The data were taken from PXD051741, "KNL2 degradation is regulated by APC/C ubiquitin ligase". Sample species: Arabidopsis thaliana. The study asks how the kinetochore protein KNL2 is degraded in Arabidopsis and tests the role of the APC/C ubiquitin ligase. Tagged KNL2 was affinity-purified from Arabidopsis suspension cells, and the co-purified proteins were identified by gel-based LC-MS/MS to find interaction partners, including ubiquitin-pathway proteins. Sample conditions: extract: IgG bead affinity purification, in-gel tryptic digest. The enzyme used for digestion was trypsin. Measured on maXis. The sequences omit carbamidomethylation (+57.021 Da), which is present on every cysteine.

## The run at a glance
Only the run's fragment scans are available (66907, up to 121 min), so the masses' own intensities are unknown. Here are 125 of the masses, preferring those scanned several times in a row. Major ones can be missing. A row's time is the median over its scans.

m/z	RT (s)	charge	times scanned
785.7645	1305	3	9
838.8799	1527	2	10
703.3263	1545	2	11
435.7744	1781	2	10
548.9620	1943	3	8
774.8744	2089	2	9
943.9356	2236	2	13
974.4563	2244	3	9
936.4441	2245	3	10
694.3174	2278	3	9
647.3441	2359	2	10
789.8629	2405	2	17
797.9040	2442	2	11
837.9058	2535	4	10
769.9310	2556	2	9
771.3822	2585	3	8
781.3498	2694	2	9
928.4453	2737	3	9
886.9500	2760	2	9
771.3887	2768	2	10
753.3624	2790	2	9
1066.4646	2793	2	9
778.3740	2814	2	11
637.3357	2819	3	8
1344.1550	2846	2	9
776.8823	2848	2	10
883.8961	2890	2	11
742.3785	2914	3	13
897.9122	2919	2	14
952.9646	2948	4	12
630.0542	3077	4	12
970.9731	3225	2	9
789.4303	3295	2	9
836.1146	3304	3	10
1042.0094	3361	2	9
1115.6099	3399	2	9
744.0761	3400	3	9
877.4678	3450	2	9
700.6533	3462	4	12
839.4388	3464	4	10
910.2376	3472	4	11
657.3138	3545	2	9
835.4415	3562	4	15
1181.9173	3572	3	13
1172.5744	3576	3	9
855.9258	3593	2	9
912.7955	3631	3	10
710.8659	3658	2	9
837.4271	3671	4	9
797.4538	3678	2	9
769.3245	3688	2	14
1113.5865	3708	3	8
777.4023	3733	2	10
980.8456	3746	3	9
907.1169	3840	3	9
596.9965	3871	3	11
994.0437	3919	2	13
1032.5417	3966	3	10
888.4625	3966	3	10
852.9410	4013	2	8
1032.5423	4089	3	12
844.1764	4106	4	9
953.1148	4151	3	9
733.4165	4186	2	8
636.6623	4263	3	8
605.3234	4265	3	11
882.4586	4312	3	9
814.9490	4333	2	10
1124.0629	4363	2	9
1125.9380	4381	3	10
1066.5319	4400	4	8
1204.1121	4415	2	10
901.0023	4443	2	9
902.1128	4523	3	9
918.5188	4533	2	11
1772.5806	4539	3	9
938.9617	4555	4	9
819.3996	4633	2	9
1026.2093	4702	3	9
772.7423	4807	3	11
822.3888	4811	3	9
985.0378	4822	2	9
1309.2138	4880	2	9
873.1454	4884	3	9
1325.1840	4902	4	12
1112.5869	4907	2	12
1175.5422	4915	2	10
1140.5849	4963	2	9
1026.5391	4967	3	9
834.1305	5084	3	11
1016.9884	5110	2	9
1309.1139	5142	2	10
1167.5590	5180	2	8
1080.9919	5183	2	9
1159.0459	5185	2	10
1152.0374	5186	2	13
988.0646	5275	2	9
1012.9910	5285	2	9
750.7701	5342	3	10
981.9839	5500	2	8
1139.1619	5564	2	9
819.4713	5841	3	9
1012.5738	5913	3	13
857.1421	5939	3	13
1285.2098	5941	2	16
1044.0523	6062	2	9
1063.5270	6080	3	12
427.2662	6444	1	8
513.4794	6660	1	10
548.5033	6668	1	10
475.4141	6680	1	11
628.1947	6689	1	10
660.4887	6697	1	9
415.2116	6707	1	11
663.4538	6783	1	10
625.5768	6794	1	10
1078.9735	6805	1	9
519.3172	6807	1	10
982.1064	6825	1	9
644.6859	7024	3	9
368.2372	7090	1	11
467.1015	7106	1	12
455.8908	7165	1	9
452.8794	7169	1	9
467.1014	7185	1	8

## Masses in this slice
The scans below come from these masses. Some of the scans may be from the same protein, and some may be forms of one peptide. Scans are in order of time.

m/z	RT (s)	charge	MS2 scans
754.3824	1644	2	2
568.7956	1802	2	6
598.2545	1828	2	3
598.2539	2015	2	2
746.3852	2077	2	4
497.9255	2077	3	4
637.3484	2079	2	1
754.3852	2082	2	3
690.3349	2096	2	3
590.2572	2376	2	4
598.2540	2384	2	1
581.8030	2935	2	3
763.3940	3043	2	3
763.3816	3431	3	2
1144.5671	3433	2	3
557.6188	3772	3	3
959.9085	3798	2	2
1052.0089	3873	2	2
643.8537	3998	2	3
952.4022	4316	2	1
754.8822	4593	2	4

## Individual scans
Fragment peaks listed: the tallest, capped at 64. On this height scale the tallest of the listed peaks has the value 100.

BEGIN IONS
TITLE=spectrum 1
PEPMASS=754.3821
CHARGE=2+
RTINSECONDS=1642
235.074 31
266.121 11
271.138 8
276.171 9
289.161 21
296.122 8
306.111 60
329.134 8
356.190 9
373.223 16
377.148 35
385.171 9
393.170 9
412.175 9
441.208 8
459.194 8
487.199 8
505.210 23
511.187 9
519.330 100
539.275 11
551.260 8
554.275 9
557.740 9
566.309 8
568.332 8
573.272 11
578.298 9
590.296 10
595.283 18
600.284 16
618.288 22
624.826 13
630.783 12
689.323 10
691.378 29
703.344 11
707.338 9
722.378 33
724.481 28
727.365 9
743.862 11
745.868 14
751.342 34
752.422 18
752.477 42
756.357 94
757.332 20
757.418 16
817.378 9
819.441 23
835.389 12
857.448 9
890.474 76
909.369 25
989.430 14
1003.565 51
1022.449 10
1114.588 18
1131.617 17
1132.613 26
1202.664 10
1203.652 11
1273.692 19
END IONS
Fragment assignments: b2 at 235.074, internal-AAQ at 271.138, internal-FK at 276.171, b3 at 306.111, internal-PFK at 373.223, b4 at 377.148, b5-CH4SO at 441.208, b5-H2O at 487.199, b5 at 505.210, y4 at 519.330, y10++ at 566.309, a6 at 590.296, b6-H2O at 600.284, b6 at 618.288, b7 at 689.323, y6 at 691.378, prec-CH4SO++ at 722.378, prec-NH3++ at 745.868, b8 at 817.378, y7 at 819.441, y8 at 890.474, b10 at 989.430, y9 at 1003.565, y10-NH3 at 1114.588, y10 at 1131.617, y11 at 1202.664, y12 at 1273.692
Candidates, best first:
1) SM[+15.9949]AAQLAQGDPFKK - 99%
Protein: Pentatricopeptide repeat-containing protein At1g80270, mitochondrial (At1g80270, Q9C977)

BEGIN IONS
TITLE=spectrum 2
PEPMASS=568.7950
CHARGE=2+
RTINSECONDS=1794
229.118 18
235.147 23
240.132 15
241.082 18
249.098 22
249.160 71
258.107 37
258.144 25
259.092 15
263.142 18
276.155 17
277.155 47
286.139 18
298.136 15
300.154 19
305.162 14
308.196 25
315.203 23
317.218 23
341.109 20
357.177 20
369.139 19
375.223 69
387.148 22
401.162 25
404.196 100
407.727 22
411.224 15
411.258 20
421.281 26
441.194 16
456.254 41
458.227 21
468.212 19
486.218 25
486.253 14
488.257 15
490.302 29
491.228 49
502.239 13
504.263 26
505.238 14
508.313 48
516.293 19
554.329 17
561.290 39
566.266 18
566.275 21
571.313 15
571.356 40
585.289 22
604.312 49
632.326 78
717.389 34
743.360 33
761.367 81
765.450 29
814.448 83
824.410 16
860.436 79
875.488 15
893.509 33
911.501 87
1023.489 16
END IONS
Fragment assignments: a2 at 249.160, internal-EAG at 258.107, y2-H2O at 258.144, y2 at 276.155, b2 at 277.155, internal-GEV at 286.139, internal-VEA at 300.154, internal-VEAG at 357.177, y3 at 375.223, internal-EAGE at 387.148, y4-H2O at 486.253, y4 at 504.263, y5 at 561.290, y6 at 632.326, y7-H2O at 743.360, y7 at 761.367, y8 at 860.436, y9 at 1023.489
Candidates, best first:
1) LYVEAGEVEK - 99%
Protein: Pentatricopeptide repeat-containing protein At1g80270, mitochondrial (At1g80270, Q9C977) (or a close relative)

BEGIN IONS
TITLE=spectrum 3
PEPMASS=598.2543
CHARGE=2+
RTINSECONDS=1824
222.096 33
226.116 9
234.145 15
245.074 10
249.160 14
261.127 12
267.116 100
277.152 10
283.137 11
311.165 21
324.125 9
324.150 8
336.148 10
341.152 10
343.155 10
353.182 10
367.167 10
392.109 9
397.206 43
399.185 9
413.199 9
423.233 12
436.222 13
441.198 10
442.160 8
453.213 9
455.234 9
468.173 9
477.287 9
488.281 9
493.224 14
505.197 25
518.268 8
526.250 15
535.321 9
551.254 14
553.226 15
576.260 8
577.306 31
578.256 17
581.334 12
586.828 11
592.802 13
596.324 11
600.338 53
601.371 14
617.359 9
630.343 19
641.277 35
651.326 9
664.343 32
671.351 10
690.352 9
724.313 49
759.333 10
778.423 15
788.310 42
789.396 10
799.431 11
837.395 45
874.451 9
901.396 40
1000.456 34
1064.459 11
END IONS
Fragment assignments: y2 at 234.145, a2 at 267.116, internal-M[+15.9949]DE at 392.109, y3 at 397.206, internal-IM[+15.9949]DE at 505.197, y4 at 526.250, y5 at 641.277, y6-CH4SO at 724.313, y6 at 788.310, y7-CH4SO at 837.395, y7 at 901.396, y8-CH4SO at 1000.456, y8 at 1064.459
Candidates, best first:
1) MYIM[+15.9949]DEYSK - 99%
Protein: Pentatricopeptide repeat-containing protein At1g80270, mitochondrial (At1g80270, Q9C977)

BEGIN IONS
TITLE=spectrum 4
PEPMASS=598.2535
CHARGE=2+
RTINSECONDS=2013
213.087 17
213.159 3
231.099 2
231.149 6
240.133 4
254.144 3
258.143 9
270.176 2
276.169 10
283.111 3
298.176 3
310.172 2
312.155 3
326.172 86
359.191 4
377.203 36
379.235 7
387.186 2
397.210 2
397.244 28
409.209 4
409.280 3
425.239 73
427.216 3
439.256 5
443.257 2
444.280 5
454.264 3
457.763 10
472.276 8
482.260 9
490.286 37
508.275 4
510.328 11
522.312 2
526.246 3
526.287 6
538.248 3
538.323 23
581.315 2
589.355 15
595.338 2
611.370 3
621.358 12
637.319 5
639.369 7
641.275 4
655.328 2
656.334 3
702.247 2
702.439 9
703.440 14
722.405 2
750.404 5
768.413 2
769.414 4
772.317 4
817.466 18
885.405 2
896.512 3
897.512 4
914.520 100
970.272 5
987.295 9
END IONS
The same precursor as scan 3, but 3 min later. A modification may sit on another residue here, which would move the fragments between the two sites. The peaks in common include that scan's y3, y4 and y5.
Fragment assignments: a2 at 283.111, y3 at 397.210, y4 at 526.246, y5 at 641.275, y6 at 772.317, y7 at 885.405
Candidates, best first:
1) M[+15.9949]YIMDEYSK - 65%
Protein: Pentatricopeptide repeat-containing protein At1g80270, mitochondrial (At1g80270, Q9C977), if the peptide is right

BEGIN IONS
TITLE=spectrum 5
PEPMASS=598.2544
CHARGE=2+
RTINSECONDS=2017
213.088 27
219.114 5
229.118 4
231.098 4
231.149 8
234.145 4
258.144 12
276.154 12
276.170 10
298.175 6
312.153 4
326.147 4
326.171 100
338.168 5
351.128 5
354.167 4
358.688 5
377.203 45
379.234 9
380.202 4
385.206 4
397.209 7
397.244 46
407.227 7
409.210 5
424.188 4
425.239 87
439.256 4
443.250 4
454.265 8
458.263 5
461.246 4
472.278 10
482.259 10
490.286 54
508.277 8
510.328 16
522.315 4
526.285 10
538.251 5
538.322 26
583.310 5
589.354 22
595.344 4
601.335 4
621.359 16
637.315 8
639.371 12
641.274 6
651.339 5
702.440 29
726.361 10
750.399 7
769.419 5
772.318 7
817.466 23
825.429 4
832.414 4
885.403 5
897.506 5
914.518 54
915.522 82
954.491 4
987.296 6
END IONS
The same precursor as scan 3, but 3 min later. A modification may sit on another residue here, which would move the fragments between the two sites. The peaks in common include that scan's y2, y3 and y5.
Fragment assignments: y2 at 234.145, y3 at 397.209, b3 at 424.188, y5 at 641.274, y6 at 772.318, y7 at 885.403
Candidates, best first:
1) M[+15.9949]YIMDEYSK - 70%
Protein: Pentatricopeptide repeat-containing protein At1g80270, mitochondrial (At1g80270, Q9C977), if the peptide is right

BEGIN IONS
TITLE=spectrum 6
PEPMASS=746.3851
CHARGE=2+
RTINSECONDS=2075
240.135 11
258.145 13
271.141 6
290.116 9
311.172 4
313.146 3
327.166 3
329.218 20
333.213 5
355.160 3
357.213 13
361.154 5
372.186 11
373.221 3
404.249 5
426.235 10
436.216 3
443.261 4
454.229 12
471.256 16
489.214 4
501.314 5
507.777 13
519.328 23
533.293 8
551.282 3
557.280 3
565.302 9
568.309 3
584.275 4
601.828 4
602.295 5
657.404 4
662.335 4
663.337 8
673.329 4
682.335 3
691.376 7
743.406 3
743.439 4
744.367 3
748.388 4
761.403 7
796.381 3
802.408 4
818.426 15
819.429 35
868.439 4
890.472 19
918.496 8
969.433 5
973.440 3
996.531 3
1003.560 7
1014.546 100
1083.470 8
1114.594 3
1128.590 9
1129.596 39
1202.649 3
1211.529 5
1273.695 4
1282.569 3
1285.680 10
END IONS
Relative to scan 1, this peptide measures about 15.99 Da lighter. Shared peaks include scan 1's y4, y6, y7, y8, y9, y11 and y12. Shifted by that mass: scan 1's b3 to 290.116, b4 to 361.154, b5 to 489.214, b6 to 602.295, b7 to 673.329.
Fragment assignments: internal-AAQ at 271.141, b3 at 290.116, b4 at 361.154, internal-PFK at 373.221, b5 at 489.214, y4 at 519.328, y11++ at 601.828, b6 at 602.295, b7 at 673.329, y6 at 691.376, y7-NH3 at 802.408, y7 at 819.429, y8 at 890.472, b10 at 973.440, y9 at 1003.560, y10-NH3 at 1114.594, y11 at 1202.649, y12 at 1273.695
Candidates, best first:
1) SMAAQLAQGDPFKK - 99%
Protein: Pentatricopeptide repeat-containing protein At1g80270, mitochondrial (At1g80270, Q9C977)

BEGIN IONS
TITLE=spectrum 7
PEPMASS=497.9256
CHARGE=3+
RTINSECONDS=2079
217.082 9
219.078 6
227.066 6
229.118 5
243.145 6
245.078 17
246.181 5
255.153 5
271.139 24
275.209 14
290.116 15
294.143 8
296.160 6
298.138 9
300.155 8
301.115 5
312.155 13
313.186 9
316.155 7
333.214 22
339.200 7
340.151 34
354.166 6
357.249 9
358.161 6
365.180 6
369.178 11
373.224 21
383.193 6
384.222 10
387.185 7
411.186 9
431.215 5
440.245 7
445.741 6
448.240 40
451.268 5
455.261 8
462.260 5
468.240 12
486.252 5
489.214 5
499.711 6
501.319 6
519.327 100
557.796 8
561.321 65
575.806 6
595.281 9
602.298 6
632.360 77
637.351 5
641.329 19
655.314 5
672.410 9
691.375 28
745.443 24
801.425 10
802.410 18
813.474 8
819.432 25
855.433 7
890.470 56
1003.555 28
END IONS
The same neutral mass as scan 6, in a different charge state and at about the same time. Shared peaks include that scan's b3, b5, b6, y4, y6, y7, y8 and y9.
Fragment assignments: b2 at 219.078, internal-AAQ at 271.139, y2 at 275.209, b3 at 290.116, internal-QGD at 301.115, internal-AQL at 313.186, internal-PFK at 373.224, internal-AAQL at 384.222, y8++ at 445.741, b5 at 489.214, y4-H2O at 501.319, y4 at 519.327, y10-NH3++ at 557.796, b6 at 602.298, y12++ at 637.351, b7-H2O at 655.314, y6 at 691.375, y7-H2O at 801.425, y7-NH3 at 802.410, y7 at 819.432, y8 at 890.470, y9 at 1003.555
Candidates, best first:
1) SMAAQLAQGDPFKK - 99%
Protein: Pentatricopeptide repeat-containing protein At1g80270, mitochondrial (At1g80270, Q9C977)

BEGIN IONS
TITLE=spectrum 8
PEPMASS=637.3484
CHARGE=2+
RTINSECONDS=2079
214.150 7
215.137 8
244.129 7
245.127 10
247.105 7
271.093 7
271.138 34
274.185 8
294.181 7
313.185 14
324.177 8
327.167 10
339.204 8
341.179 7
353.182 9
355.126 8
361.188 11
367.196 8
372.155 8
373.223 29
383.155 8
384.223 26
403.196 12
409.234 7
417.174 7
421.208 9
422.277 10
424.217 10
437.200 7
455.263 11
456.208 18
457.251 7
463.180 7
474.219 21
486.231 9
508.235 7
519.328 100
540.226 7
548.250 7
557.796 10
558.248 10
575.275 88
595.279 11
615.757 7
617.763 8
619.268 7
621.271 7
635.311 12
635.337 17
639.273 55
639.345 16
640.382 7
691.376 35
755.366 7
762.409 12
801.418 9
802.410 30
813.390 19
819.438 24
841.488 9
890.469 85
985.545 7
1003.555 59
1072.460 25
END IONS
Against scan 7, this peptide measures about 218.07 Da lighter. Shared peaks include that scan's y4, y6, y7, y8 and y9. Shifted by that mass: that scan's b5 to 271.138 (b3 here), b6 to 384.223 (b4 here).
Fragment assignments: internal-PF at 245.127, b3 at 271.138, internal-AQL at 313.185, b4-NH3 at 367.196, internal-PFK at 373.223, b4 at 384.223, internal-GDPF at 417.174, y3 at 422.277, b5 at 455.263, y4 at 519.328, y10-NH3++ at 557.796, y6 at 691.376, b8 at 755.366, y7-H2O at 801.418, y7-NH3 at 802.410, y7 at 819.438, y8 at 890.469, y9-H2O at 985.545, y9 at 1003.555
Candidates, best first:
1) AAQLAQGDPFKK - 99%
Protein: Pentatricopeptide repeat-containing protein At1g80270, mitochondrial (At1g80270, Q9C977)

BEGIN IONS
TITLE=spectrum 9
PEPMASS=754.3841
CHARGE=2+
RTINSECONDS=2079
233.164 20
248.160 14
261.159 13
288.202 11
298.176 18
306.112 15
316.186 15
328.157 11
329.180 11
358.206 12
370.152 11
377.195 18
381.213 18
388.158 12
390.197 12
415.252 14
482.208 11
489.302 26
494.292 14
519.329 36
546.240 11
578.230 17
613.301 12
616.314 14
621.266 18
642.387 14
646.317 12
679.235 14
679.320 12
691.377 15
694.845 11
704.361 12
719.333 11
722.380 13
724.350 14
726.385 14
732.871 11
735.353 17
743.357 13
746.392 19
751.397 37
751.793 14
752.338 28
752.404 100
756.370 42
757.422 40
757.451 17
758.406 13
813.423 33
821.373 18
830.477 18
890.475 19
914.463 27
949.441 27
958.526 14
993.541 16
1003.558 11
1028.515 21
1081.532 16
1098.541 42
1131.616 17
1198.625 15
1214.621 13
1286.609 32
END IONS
The same precursor as scan 1, but 7 min later. Recurring here: that scan's b3, y4, y6, y8, y9 and y10.
Fragment assignments: b3 at 306.112, y4 at 519.329, y6 at 691.377, prec-CH4SO++ at 722.380, y8 at 890.475, y9 at 1003.558, y10 at 1131.616
Candidates, best first:
1) SM[+15.9949]AAQLAQGDPFKK - 90%
Protein: Pentatricopeptide repeat-containing protein At1g80270, mitochondrial (At1g80270, Q9C977)

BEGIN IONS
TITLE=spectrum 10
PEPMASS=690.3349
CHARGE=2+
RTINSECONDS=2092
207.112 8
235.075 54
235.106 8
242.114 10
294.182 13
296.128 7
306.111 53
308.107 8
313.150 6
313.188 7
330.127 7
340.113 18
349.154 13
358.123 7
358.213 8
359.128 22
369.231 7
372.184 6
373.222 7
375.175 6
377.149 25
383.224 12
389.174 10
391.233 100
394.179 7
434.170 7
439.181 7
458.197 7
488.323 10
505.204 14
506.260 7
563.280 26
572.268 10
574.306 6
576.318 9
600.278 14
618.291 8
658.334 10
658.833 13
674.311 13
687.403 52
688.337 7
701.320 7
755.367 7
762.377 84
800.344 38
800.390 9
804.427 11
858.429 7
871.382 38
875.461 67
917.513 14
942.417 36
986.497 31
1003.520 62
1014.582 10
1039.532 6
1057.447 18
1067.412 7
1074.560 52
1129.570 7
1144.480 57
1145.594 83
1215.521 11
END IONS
Relative to scan 1, the neutral mass is about 128.09 Da lighter. Shared peaks include that scan's b2, b3, b4, b5 and b6. Moved by the same mass: scan 1's y4 to 391.233 (y3 here), y6 to 563.280 (y5 here), y8 to 762.377 (y7 here), y9 to 875.461 (y8 here), y10 to 1003.520 (y9 here).
Fragment assignments: b2 at 235.075, b3-CH4SO at 242.114, y2 at 294.182, b3 at 306.111, b4-CH4SO at 313.150, internal-AQL at 313.188, a4 at 349.154, y3-H2O at 373.222, b4 at 377.149, y3 at 391.233, b5 at 505.204, y4 at 506.260, y5 at 563.280, b6-H2O at 600.278, b6 at 618.291, prec-CH4SO++ at 658.334, prec-CH4SO++ 13C at 658.833, y6-NH3 at 674.311, y7 at 762.377, y8-NH3 at 858.429, y8 at 875.461, y9-NH3 at 986.497, y9 at 1003.520, y10 at 1074.560, y11 at 1145.594
Candidates, best first:
1) SM[+15.9949]AAQLAQGDPFK - 99%
Protein: Pentatricopeptide repeat-containing protein At1g80270, mitochondrial (At1g80270, Q9C977)

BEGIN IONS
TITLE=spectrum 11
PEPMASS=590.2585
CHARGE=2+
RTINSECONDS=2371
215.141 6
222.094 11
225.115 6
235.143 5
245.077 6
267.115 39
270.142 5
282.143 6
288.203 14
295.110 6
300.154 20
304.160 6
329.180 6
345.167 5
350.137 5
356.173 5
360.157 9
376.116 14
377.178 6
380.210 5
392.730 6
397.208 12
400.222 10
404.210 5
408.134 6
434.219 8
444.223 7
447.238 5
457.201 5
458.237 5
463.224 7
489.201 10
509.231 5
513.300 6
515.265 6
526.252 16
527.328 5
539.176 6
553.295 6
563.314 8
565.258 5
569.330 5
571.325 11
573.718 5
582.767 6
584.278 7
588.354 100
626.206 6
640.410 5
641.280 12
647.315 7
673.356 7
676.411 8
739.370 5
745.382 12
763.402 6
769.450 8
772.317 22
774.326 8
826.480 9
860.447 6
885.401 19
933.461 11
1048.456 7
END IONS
Compared with scan 3, this peptide measures about 15.99 Da lighter. Shared peaks include scan 3's y3, y4 and y5. Moved by the same mass: that scan's y6 to 772.317, y7 to 885.401, y8 to 1048.456.
Fragment assignments: a2 at 267.115, b2 at 295.110, internal-IMD at 360.157, internal-MDE at 376.116, y3 at 397.208, internal-IMDE at 489.201, y4 at 526.252, internal-MDEY at 539.176, y5 at 641.280, y6 at 772.317, y7 at 885.401, y8 at 1048.456
Candidates, best first:
1) MYIMDEYSK - 99%
Protein: Pentatricopeptide repeat-containing protein At1g80270, mitochondrial (At1g80270, Q9C977)

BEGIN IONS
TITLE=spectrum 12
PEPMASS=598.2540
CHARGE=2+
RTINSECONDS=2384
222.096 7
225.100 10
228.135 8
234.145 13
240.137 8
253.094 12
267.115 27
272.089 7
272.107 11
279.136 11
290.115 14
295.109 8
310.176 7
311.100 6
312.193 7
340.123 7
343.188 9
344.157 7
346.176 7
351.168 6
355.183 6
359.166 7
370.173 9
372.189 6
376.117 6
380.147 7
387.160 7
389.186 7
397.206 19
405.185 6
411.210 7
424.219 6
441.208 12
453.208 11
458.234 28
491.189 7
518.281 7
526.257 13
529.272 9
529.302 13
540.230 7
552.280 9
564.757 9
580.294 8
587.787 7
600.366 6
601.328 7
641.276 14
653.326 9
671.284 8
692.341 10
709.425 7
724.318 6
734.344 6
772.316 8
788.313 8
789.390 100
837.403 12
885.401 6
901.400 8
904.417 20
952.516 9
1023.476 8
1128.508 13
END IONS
Same precursor as scan 3, but 9 min later. Recurring here: scan 3's y2, y3, y4, y5, y6 and y7.
Fragment assignments: y2 at 234.145, a2 at 267.115, b2 at 295.109, y3 at 397.206, y4 at 526.257, y5 at 641.276, y6-CH4SO at 724.318, y6 at 788.313, y7-CH4SO at 837.403, y7 at 901.400
Candidates, best first:
1) MYIM[+15.9949]DEYSK - 60%
2) M[+15.9949]YIMDEYSK - 35%
Localization is not certain.
Protein: Pentatricopeptide repeat-containing protein At1g80270, mitochondrial (At1g80270, Q9C977)

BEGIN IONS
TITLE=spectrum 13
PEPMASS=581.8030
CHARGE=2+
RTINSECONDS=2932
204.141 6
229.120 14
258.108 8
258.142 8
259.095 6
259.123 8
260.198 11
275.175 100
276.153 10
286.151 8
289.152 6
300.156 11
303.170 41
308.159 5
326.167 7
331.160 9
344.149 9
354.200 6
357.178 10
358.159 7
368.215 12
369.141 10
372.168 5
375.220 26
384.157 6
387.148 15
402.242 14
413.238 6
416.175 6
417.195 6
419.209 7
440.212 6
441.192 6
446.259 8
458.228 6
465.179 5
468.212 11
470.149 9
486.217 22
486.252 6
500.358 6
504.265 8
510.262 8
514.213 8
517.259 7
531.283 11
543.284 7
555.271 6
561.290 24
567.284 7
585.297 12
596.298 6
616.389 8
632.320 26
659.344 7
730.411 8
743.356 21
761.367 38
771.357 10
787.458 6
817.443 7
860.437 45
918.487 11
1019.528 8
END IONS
Against scan 2, this peptide measures about 26.02 Da heavier. The peaks in common include scan 2's y2, y3, y4, y5, y6, y7 and y8. Shifted by that mass: scan 2's b2 to 303.170.
Fragment assignments: internal-VE at 229.120, internal-EAG at 258.108, y2-H2O at 258.142, a2 at 275.175, y2 at 276.153, internal-VEA at 300.156, b2 at 303.170, internal-VEAG at 357.178, internal-EVE at 358.159, y3 at 375.220, internal-EAGE at 387.148, b3 at 402.242, y4-H2O at 486.252, y4 at 504.265, b4 at 531.283, y5-H2O at 543.284, y5 at 561.290, y6 at 632.320, b6 at 659.344, y7-H2O at 743.356, y7 at 761.367, y8 at 860.437
Candidates, best first:
1) [+26.0157]-LYVEAGEVEK - 85%
Protein: Pentatricopeptide repeat-containing protein At1g80270, mitochondrial (At1g80270, Q9C977) (or a close relative)

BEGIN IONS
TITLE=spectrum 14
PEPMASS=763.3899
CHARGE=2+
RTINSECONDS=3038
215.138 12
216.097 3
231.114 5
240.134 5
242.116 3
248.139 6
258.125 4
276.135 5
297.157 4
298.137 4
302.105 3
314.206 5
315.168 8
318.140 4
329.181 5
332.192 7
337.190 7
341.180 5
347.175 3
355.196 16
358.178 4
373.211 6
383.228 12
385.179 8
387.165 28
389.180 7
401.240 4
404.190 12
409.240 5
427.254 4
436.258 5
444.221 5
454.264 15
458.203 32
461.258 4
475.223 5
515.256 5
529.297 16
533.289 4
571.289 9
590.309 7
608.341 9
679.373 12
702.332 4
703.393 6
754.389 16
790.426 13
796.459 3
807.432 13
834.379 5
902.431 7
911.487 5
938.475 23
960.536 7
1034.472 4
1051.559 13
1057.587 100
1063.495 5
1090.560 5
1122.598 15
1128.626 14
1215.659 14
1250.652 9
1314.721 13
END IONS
Fragment assignments: a2 at 248.139, b2-H2O at 258.125, b2 at 276.135, y3-NH3 at 315.168, y3 at 332.192, b3-NH3 at 387.165, b3 at 404.190, b4-NH3 at 458.203, b4 at 475.223, b5-NH3 at 571.289, y5 at 608.341, y6 at 679.373, b6-NH3 at 702.332, prec-H2O++ at 754.389, y7 at 807.432, y8 at 938.475, y9 at 1051.559, b9-H2O at 1063.495, y10 at 1122.598, y11 at 1250.652
Candidates, best first:
1) QFQALMQAYINAK - 90%
Protein: Pentatricopeptide repeat-containing protein At1g80270, mitochondrial (At1g80270, Q9C977)

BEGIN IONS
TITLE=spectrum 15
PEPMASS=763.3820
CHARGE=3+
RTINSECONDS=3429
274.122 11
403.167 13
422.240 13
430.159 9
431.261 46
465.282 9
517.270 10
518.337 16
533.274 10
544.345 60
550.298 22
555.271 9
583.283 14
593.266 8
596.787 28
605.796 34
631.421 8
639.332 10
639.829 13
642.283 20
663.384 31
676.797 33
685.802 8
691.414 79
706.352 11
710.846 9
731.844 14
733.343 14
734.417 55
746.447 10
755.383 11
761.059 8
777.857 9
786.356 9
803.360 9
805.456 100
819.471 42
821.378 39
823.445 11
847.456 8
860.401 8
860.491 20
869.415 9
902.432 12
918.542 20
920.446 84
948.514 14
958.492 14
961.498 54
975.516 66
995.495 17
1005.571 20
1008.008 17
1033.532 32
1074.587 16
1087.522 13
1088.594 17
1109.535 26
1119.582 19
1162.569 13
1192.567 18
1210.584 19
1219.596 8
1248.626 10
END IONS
Fragment assignments: b2 at 274.122, b3 at 403.167, y4 at 422.240, y5-NH3 at 533.274, y5 at 550.298, b10++ at 642.283, y6 at 663.384, b11-H2O++ at 676.797, b11++ at 685.802, b12-H2O++ at 733.343, y7 at 734.417, b13++ at 777.857, y8 at 805.456, b7-H2O at 860.401, y9 at 918.542, y10 at 1005.571, y18++ at 1008.008
Candidates, best first:
1) ICESKPYFEESLAAIQAFGK - 90%
Protein: Pentatricopeptide repeat-containing protein At1g80270, mitochondrial (At1g80270, Q9C977)

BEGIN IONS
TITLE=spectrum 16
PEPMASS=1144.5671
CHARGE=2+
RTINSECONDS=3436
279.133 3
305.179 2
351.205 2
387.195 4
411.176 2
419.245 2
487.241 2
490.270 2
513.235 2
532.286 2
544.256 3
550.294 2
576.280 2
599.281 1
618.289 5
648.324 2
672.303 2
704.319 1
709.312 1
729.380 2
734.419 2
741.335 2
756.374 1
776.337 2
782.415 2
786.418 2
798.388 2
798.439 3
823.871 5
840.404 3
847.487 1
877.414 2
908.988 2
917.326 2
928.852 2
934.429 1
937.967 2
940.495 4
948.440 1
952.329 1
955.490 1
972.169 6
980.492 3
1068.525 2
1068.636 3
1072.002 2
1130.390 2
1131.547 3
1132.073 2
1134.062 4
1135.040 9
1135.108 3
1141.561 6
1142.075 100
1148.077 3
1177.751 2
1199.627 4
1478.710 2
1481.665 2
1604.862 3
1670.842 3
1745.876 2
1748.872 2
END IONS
Fragment assignments: y3 at 351.205, y5 at 550.294, b5 at 618.289, y7 at 734.419, y15 at 1670.842
Candidates, best first:
1) ICESKPYFEESLAAIQAFGK - 60%
Protein: Pentatricopeptide repeat-containing protein At1g80270, mitochondrial (At1g80270, Q9C977), if the peptide is right

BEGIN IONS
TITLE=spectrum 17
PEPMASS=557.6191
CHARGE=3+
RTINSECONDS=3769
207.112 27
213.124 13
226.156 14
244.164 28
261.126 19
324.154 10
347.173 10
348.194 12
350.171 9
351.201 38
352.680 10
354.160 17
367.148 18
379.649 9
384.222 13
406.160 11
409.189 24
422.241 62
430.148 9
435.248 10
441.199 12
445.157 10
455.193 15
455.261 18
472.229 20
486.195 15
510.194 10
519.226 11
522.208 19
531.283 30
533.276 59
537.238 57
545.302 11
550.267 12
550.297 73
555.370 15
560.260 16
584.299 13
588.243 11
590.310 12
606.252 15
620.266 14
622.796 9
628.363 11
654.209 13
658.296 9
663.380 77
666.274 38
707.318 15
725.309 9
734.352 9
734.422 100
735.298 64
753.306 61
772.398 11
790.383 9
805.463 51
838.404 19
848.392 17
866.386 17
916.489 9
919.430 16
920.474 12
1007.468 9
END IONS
Against scan 15, the neutral mass is about 617.29 Da lighter. Recurring here: scan 15's y4, y5, y6, y7 and y8.
Fragment assignments: b2 at 261.126, internal-QAF at 347.173, y3 at 351.201, internal-AAIQ at 384.222, internal-FEE at 406.160, y4 at 422.241, b4-H2O at 519.226, y5-NH3 at 533.276, b4 at 537.238, y5 at 550.297, y6 at 663.380, b5 at 666.274, a6 at 725.309, y7 at 734.422, b6-H2O at 735.298, b6 at 753.306, y8 at 805.463, b7-H2O at 848.392, b7 at 866.386, b8-H2O at 919.430
Candidates, best first:
1) PYFEESLAAIQAFGK - 99%
Protein: Pentatricopeptide repeat-containing protein At1g80270, mitochondrial (At1g80270, Q9C977)

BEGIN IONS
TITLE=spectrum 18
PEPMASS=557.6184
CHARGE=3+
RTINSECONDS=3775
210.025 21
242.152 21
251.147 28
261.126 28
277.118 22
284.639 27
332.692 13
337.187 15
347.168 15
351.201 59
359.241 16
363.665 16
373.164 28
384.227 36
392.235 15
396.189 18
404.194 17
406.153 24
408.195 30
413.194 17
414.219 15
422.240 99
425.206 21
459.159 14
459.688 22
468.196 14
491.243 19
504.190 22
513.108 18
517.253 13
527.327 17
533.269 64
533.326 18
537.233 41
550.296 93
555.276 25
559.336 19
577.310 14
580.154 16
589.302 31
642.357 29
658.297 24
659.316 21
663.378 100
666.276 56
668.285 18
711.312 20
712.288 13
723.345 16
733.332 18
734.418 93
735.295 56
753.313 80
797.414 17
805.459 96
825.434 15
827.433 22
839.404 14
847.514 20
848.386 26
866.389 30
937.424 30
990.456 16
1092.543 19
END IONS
The same precursor as scan 17 and at about the same time. The peaks in common include scan 17's b6, b7, y3, y4, y5, y6, y7 and y8.
Fragment assignments: internal-IQ at 242.152, b2 at 261.126, internal-FE at 277.118, internal-QAF at 347.168, y3 at 351.201, internal-AAIQ at 384.227, internal-QAFG at 404.194, b3 at 408.195, y4 at 422.240, y5-NH3 at 533.269, b4 at 537.233, y5 at 550.296, y6 at 663.378, b5 at 666.276, y7 at 734.418, b6-H2O at 735.295, b6 at 753.313, y8 at 805.459, b7-H2O at 848.386, b7 at 866.389, b8 at 937.424, b9-H2O at 990.456
Candidates, best first:
1) PYFEESLAAIQAFGK - 99%
Protein: Pentatricopeptide repeat-containing protein At1g80270, mitochondrial (At1g80270, Q9C977)

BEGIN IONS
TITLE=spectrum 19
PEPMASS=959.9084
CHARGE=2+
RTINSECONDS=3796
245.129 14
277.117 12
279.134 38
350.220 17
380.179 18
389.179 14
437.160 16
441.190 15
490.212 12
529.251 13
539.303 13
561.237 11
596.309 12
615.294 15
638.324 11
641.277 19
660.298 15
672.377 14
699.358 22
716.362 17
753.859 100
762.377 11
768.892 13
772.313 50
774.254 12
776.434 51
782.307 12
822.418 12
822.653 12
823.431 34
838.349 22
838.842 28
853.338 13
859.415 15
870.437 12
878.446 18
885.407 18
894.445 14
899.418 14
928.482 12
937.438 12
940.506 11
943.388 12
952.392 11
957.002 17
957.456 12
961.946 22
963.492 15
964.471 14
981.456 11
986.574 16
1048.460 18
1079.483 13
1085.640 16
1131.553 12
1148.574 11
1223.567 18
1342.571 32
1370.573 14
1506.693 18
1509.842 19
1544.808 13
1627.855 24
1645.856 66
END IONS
Relative to scan 11, the neutral mass is about 739.30 Da heavier. Recurring here: scan 11's y5, y6, y7 and y8.
Fragment assignments: b2 at 245.129, y3-NH3 at 380.179, b4 at 490.212, y5 at 641.277, y6 at 772.313, b7-H2O at 853.338, y7 at 885.407, y8 at 1048.460, y10 at 1342.571
Candidates, best first:
1) LMMNSFM[+15.9949]YIMDEYSK - 99%
Protein: Pentatricopeptide repeat-containing protein At1g80270, mitochondrial (At1g80270, Q9C977)

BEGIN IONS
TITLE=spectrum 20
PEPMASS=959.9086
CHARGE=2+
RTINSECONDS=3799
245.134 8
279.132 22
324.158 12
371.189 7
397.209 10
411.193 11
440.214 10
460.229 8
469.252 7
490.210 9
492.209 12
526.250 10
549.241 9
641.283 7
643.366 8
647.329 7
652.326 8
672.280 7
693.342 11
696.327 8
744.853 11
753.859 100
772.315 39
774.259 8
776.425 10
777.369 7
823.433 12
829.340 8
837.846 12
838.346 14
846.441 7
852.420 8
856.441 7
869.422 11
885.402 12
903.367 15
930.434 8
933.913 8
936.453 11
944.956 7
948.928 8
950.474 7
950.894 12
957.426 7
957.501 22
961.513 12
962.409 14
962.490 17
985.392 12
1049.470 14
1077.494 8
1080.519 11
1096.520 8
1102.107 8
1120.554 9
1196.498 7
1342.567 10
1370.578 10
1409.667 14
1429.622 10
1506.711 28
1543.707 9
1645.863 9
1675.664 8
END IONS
Same precursor as scan 19 and at about the same time. The peaks in common include scan 19's b2, b4, y5, y6, y7 and y10.
Fragment assignments: b2 at 245.134, y3 at 397.209, b4 at 490.210, y4 at 526.250, y5 at 641.283, y6 at 772.315, y13-NH3++ at 829.340, y13++ at 837.846, y13++ 13C at 838.346, y7 at 885.402, y14++ at 903.367, prec-H2O++ at 950.894, y10 at 1342.567, y11 at 1429.622
Candidates, best first:
1) LMMNSFM[+15.9949]YIMDEYSK - 99%
Protein: Pentatricopeptide repeat-containing protein At1g80270, mitochondrial (At1g80270, Q9C977)

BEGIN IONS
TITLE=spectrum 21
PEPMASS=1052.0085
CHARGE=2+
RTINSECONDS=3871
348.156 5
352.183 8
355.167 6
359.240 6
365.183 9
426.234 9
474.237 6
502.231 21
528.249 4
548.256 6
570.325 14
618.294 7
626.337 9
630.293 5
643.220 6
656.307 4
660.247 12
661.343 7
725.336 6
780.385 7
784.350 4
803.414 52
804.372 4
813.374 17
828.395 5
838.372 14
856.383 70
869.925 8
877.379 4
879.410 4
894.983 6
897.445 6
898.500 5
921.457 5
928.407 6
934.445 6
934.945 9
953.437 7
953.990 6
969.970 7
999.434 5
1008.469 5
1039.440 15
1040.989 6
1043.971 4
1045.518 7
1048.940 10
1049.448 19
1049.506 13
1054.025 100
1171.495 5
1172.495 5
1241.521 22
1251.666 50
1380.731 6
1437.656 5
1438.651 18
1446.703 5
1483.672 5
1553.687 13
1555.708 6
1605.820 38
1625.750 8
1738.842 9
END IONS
Fragment assignments: y3-NH3 at 348.156, y3 at 365.183, b5 at 618.294, b14-H2O++ at 804.372, b14++ at 813.374, b15++ at 869.925, b12 at 1483.672, b14 at 1625.750, b15 at 1738.842
Candidates, best first:
1) ICESKPYFEESLAAIQAF - 60%
Protein: Pentatricopeptide repeat-containing protein At1g80270, mitochondrial (At1g80270, Q9C977), if the peptide is right

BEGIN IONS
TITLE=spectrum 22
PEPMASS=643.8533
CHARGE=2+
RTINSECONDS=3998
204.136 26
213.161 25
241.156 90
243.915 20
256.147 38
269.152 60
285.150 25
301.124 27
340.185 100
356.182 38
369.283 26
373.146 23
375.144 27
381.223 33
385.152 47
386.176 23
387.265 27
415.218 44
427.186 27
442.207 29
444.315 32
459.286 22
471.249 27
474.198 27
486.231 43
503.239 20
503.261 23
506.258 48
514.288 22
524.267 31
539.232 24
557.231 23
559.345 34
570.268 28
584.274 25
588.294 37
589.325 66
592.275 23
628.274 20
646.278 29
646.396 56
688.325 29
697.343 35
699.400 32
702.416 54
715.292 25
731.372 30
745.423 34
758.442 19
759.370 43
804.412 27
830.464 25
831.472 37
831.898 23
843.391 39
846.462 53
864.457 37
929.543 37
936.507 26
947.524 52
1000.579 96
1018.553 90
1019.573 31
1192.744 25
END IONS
Fragment assignments: a2 at 241.156, b2 at 269.152, b3 at 340.185, y7-NH3++ at 415.218, y4 at 444.315, internal-TWDA at 474.198, internal-WDAL at 486.231, b5-H2O at 524.267, y5 at 559.345, y6 at 745.423, b7 at 843.391, y7 at 846.462, y8 at 947.524, y9 at 1018.553
Candidates, best first:
1) [+26.0157]-IEATTWDALIK - 85%
Protein: Pentatricopeptide repeat-containing protein At1g80270, mitochondrial (At1g80270, Q9C977)

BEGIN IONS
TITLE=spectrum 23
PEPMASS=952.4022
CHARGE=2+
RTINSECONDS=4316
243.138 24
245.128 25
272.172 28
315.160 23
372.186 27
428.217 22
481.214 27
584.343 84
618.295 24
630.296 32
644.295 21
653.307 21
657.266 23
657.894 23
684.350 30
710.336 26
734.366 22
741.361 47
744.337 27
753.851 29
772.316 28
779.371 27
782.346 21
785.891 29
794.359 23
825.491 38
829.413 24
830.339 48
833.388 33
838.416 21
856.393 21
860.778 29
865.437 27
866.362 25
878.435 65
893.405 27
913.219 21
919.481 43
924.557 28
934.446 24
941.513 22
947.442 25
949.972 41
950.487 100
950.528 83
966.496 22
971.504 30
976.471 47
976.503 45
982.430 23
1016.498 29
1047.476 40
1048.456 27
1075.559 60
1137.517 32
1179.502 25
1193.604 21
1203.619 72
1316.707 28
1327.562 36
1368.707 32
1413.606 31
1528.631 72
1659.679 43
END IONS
Against scan 19, this peptide measures about 15.01 Da lighter. The peaks in common include scan 19's b2, y6 and y8.
Fragment assignments: b2 at 245.128, y6 at 772.316, y13++ at 830.339, y8 at 1048.456, y9 at 1179.502, y11 at 1413.606, y12 at 1528.631, y13 at 1659.679
Candidates, best first:
1) LMMN[+0.9840]SFMYIMDEYSK - 75%
Protein: Pentatricopeptide repeat-containing protein At1g80270, mitochondrial (At1g80270, Q9C977), if the peptide is right

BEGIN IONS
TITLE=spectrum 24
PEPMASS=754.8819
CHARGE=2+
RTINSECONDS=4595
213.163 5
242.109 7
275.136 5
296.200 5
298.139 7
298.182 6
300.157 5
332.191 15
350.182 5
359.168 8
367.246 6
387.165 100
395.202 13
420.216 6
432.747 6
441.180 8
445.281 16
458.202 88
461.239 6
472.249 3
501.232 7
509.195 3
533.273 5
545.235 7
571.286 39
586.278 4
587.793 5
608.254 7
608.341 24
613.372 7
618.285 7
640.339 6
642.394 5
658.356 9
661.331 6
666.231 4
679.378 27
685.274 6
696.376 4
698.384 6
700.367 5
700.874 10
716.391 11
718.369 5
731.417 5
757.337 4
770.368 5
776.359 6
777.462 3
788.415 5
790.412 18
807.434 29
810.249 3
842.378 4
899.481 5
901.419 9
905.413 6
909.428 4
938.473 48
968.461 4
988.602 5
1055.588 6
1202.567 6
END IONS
Relative to scan 14, the neutral mass is about 17.02 Da lighter. Recurring here: that scan's y3, y5, y6, y7 and y8. Moved by the same mass: scan 14's b3 to 387.165, b4 to 458.202.
Fragment assignments: y3 at 332.191, a3 at 359.168, b3 at 387.165, b4-NH3 at 441.180, y4 at 445.281, b4 at 458.202, b5 at 571.286, y5 at 608.341, y6 at 679.378, y7-NH3 at 790.412, y7 at 807.434, b8 at 901.419, y8 at 938.473
Candidates, best first:
1) [-17.0265]-QFQALMQAYINAK - 99%
Protein: Pentatricopeptide repeat-containing protein At1g80270, mitochondrial (At1g80270, Q9C977)

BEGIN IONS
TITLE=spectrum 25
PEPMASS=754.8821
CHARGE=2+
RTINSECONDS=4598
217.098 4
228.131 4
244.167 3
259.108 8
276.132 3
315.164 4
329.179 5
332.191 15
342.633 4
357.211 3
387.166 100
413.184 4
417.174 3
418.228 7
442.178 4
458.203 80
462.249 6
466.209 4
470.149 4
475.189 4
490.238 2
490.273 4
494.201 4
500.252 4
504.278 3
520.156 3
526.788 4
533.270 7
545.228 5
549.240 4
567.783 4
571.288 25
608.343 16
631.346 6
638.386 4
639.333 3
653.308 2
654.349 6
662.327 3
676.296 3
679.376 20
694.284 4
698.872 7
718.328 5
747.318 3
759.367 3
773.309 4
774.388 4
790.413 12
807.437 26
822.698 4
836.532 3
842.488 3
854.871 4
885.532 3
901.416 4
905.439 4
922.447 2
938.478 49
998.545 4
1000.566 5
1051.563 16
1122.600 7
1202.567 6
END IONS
The same precursor as scan 24 and at about the same time. Shared peaks include scan 24's b4, b5, b8, y3, y5, y6, y7 and y8.
Fragment assignments: b2 at 259.108, y3-NH3 at 315.164, y3 at 332.191, b3 at 387.166, b4 at 458.203, b5 at 571.288, y5 at 608.343, y6 at 679.376, y7-NH3 at 790.413, y7 at 807.437, b8 at 901.416, y8 at 938.478, y9 at 1051.563, y10 at 1122.600
Candidates, best first:
1) [-17.0265]-QFQALMQAYINAK - 99%
Protein: Pentatricopeptide repeat-containing protein At1g80270, mitochondrial (At1g80270, Q9C977)

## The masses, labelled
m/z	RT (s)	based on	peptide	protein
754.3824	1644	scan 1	SM[+15.9949]AAQLAQGDPFKK	At1g80270
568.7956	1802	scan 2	LYVEAGEVEK	At1g80270 (or a close relative)
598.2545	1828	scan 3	MYIM[+15.9949]DEYSK	At1g80270
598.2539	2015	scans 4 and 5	M[+15.9949]YIMDEYSK (uncertain)	At1g80270, if the peptide is right
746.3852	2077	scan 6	SMAAQLAQGDPFKK	At1g80270
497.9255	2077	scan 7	SMAAQLAQGDPFKK	At1g80270
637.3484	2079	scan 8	AAQLAQGDPFKK	At1g80270
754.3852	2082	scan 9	SM[+15.9949]AAQLAQGDPFKK	At1g80270
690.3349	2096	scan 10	SM[+15.9949]AAQLAQGDPFK	At1g80270
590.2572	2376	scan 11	MYIMDEYSK	At1g80270
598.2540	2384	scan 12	MYIM[+15.9949]DEYSK (site uncertain)	At1g80270
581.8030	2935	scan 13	[+26.0157]-LYVEAGEVEK	At1g80270 (or a close relative)
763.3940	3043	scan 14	QFQALMQAYINAK	At1g80270
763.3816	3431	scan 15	ICESKPYFEESLAAIQAFGK	At1g80270
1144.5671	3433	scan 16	ICESKPYFEESLAAIQAFGK (uncertain)	At1g80270, if the peptide is right
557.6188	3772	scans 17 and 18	PYFEESLAAIQAFGK	At1g80270
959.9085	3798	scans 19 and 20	LMMNSFM[+15.9949]YIMDEYSK	At1g80270
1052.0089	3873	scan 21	ICESKPYFEESLAAIQAF (uncertain)	At1g80270, if the peptide is right
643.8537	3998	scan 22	[+26.0157]-IEATTWDALIK	At1g80270
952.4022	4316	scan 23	LMMN[+0.9840]SFMYIMDEYSK (uncertain)	At1g80270, if the peptide is right
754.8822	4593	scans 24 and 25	[-17.0265]-QFQALMQAYINAK	At1g80270

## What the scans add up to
- Scans 1, 2, 3, 6, 7, 8, 9, 10, 11, 12, 13, 14, 15, 17, 18, 19, 20, 22, 24 and 25: 10 peptides of Pentatricopeptide repeat-containing protein At1g80270, mitochondrial (At1g80270, Q9C977). These scans cover residues 393-412, 468-488, 504-518, 543-555 and 575-588 of its 596 residues. 1 of the peptides could also come from a close relative. Scans 4, 5, 16, 21 and 23 may belong here too.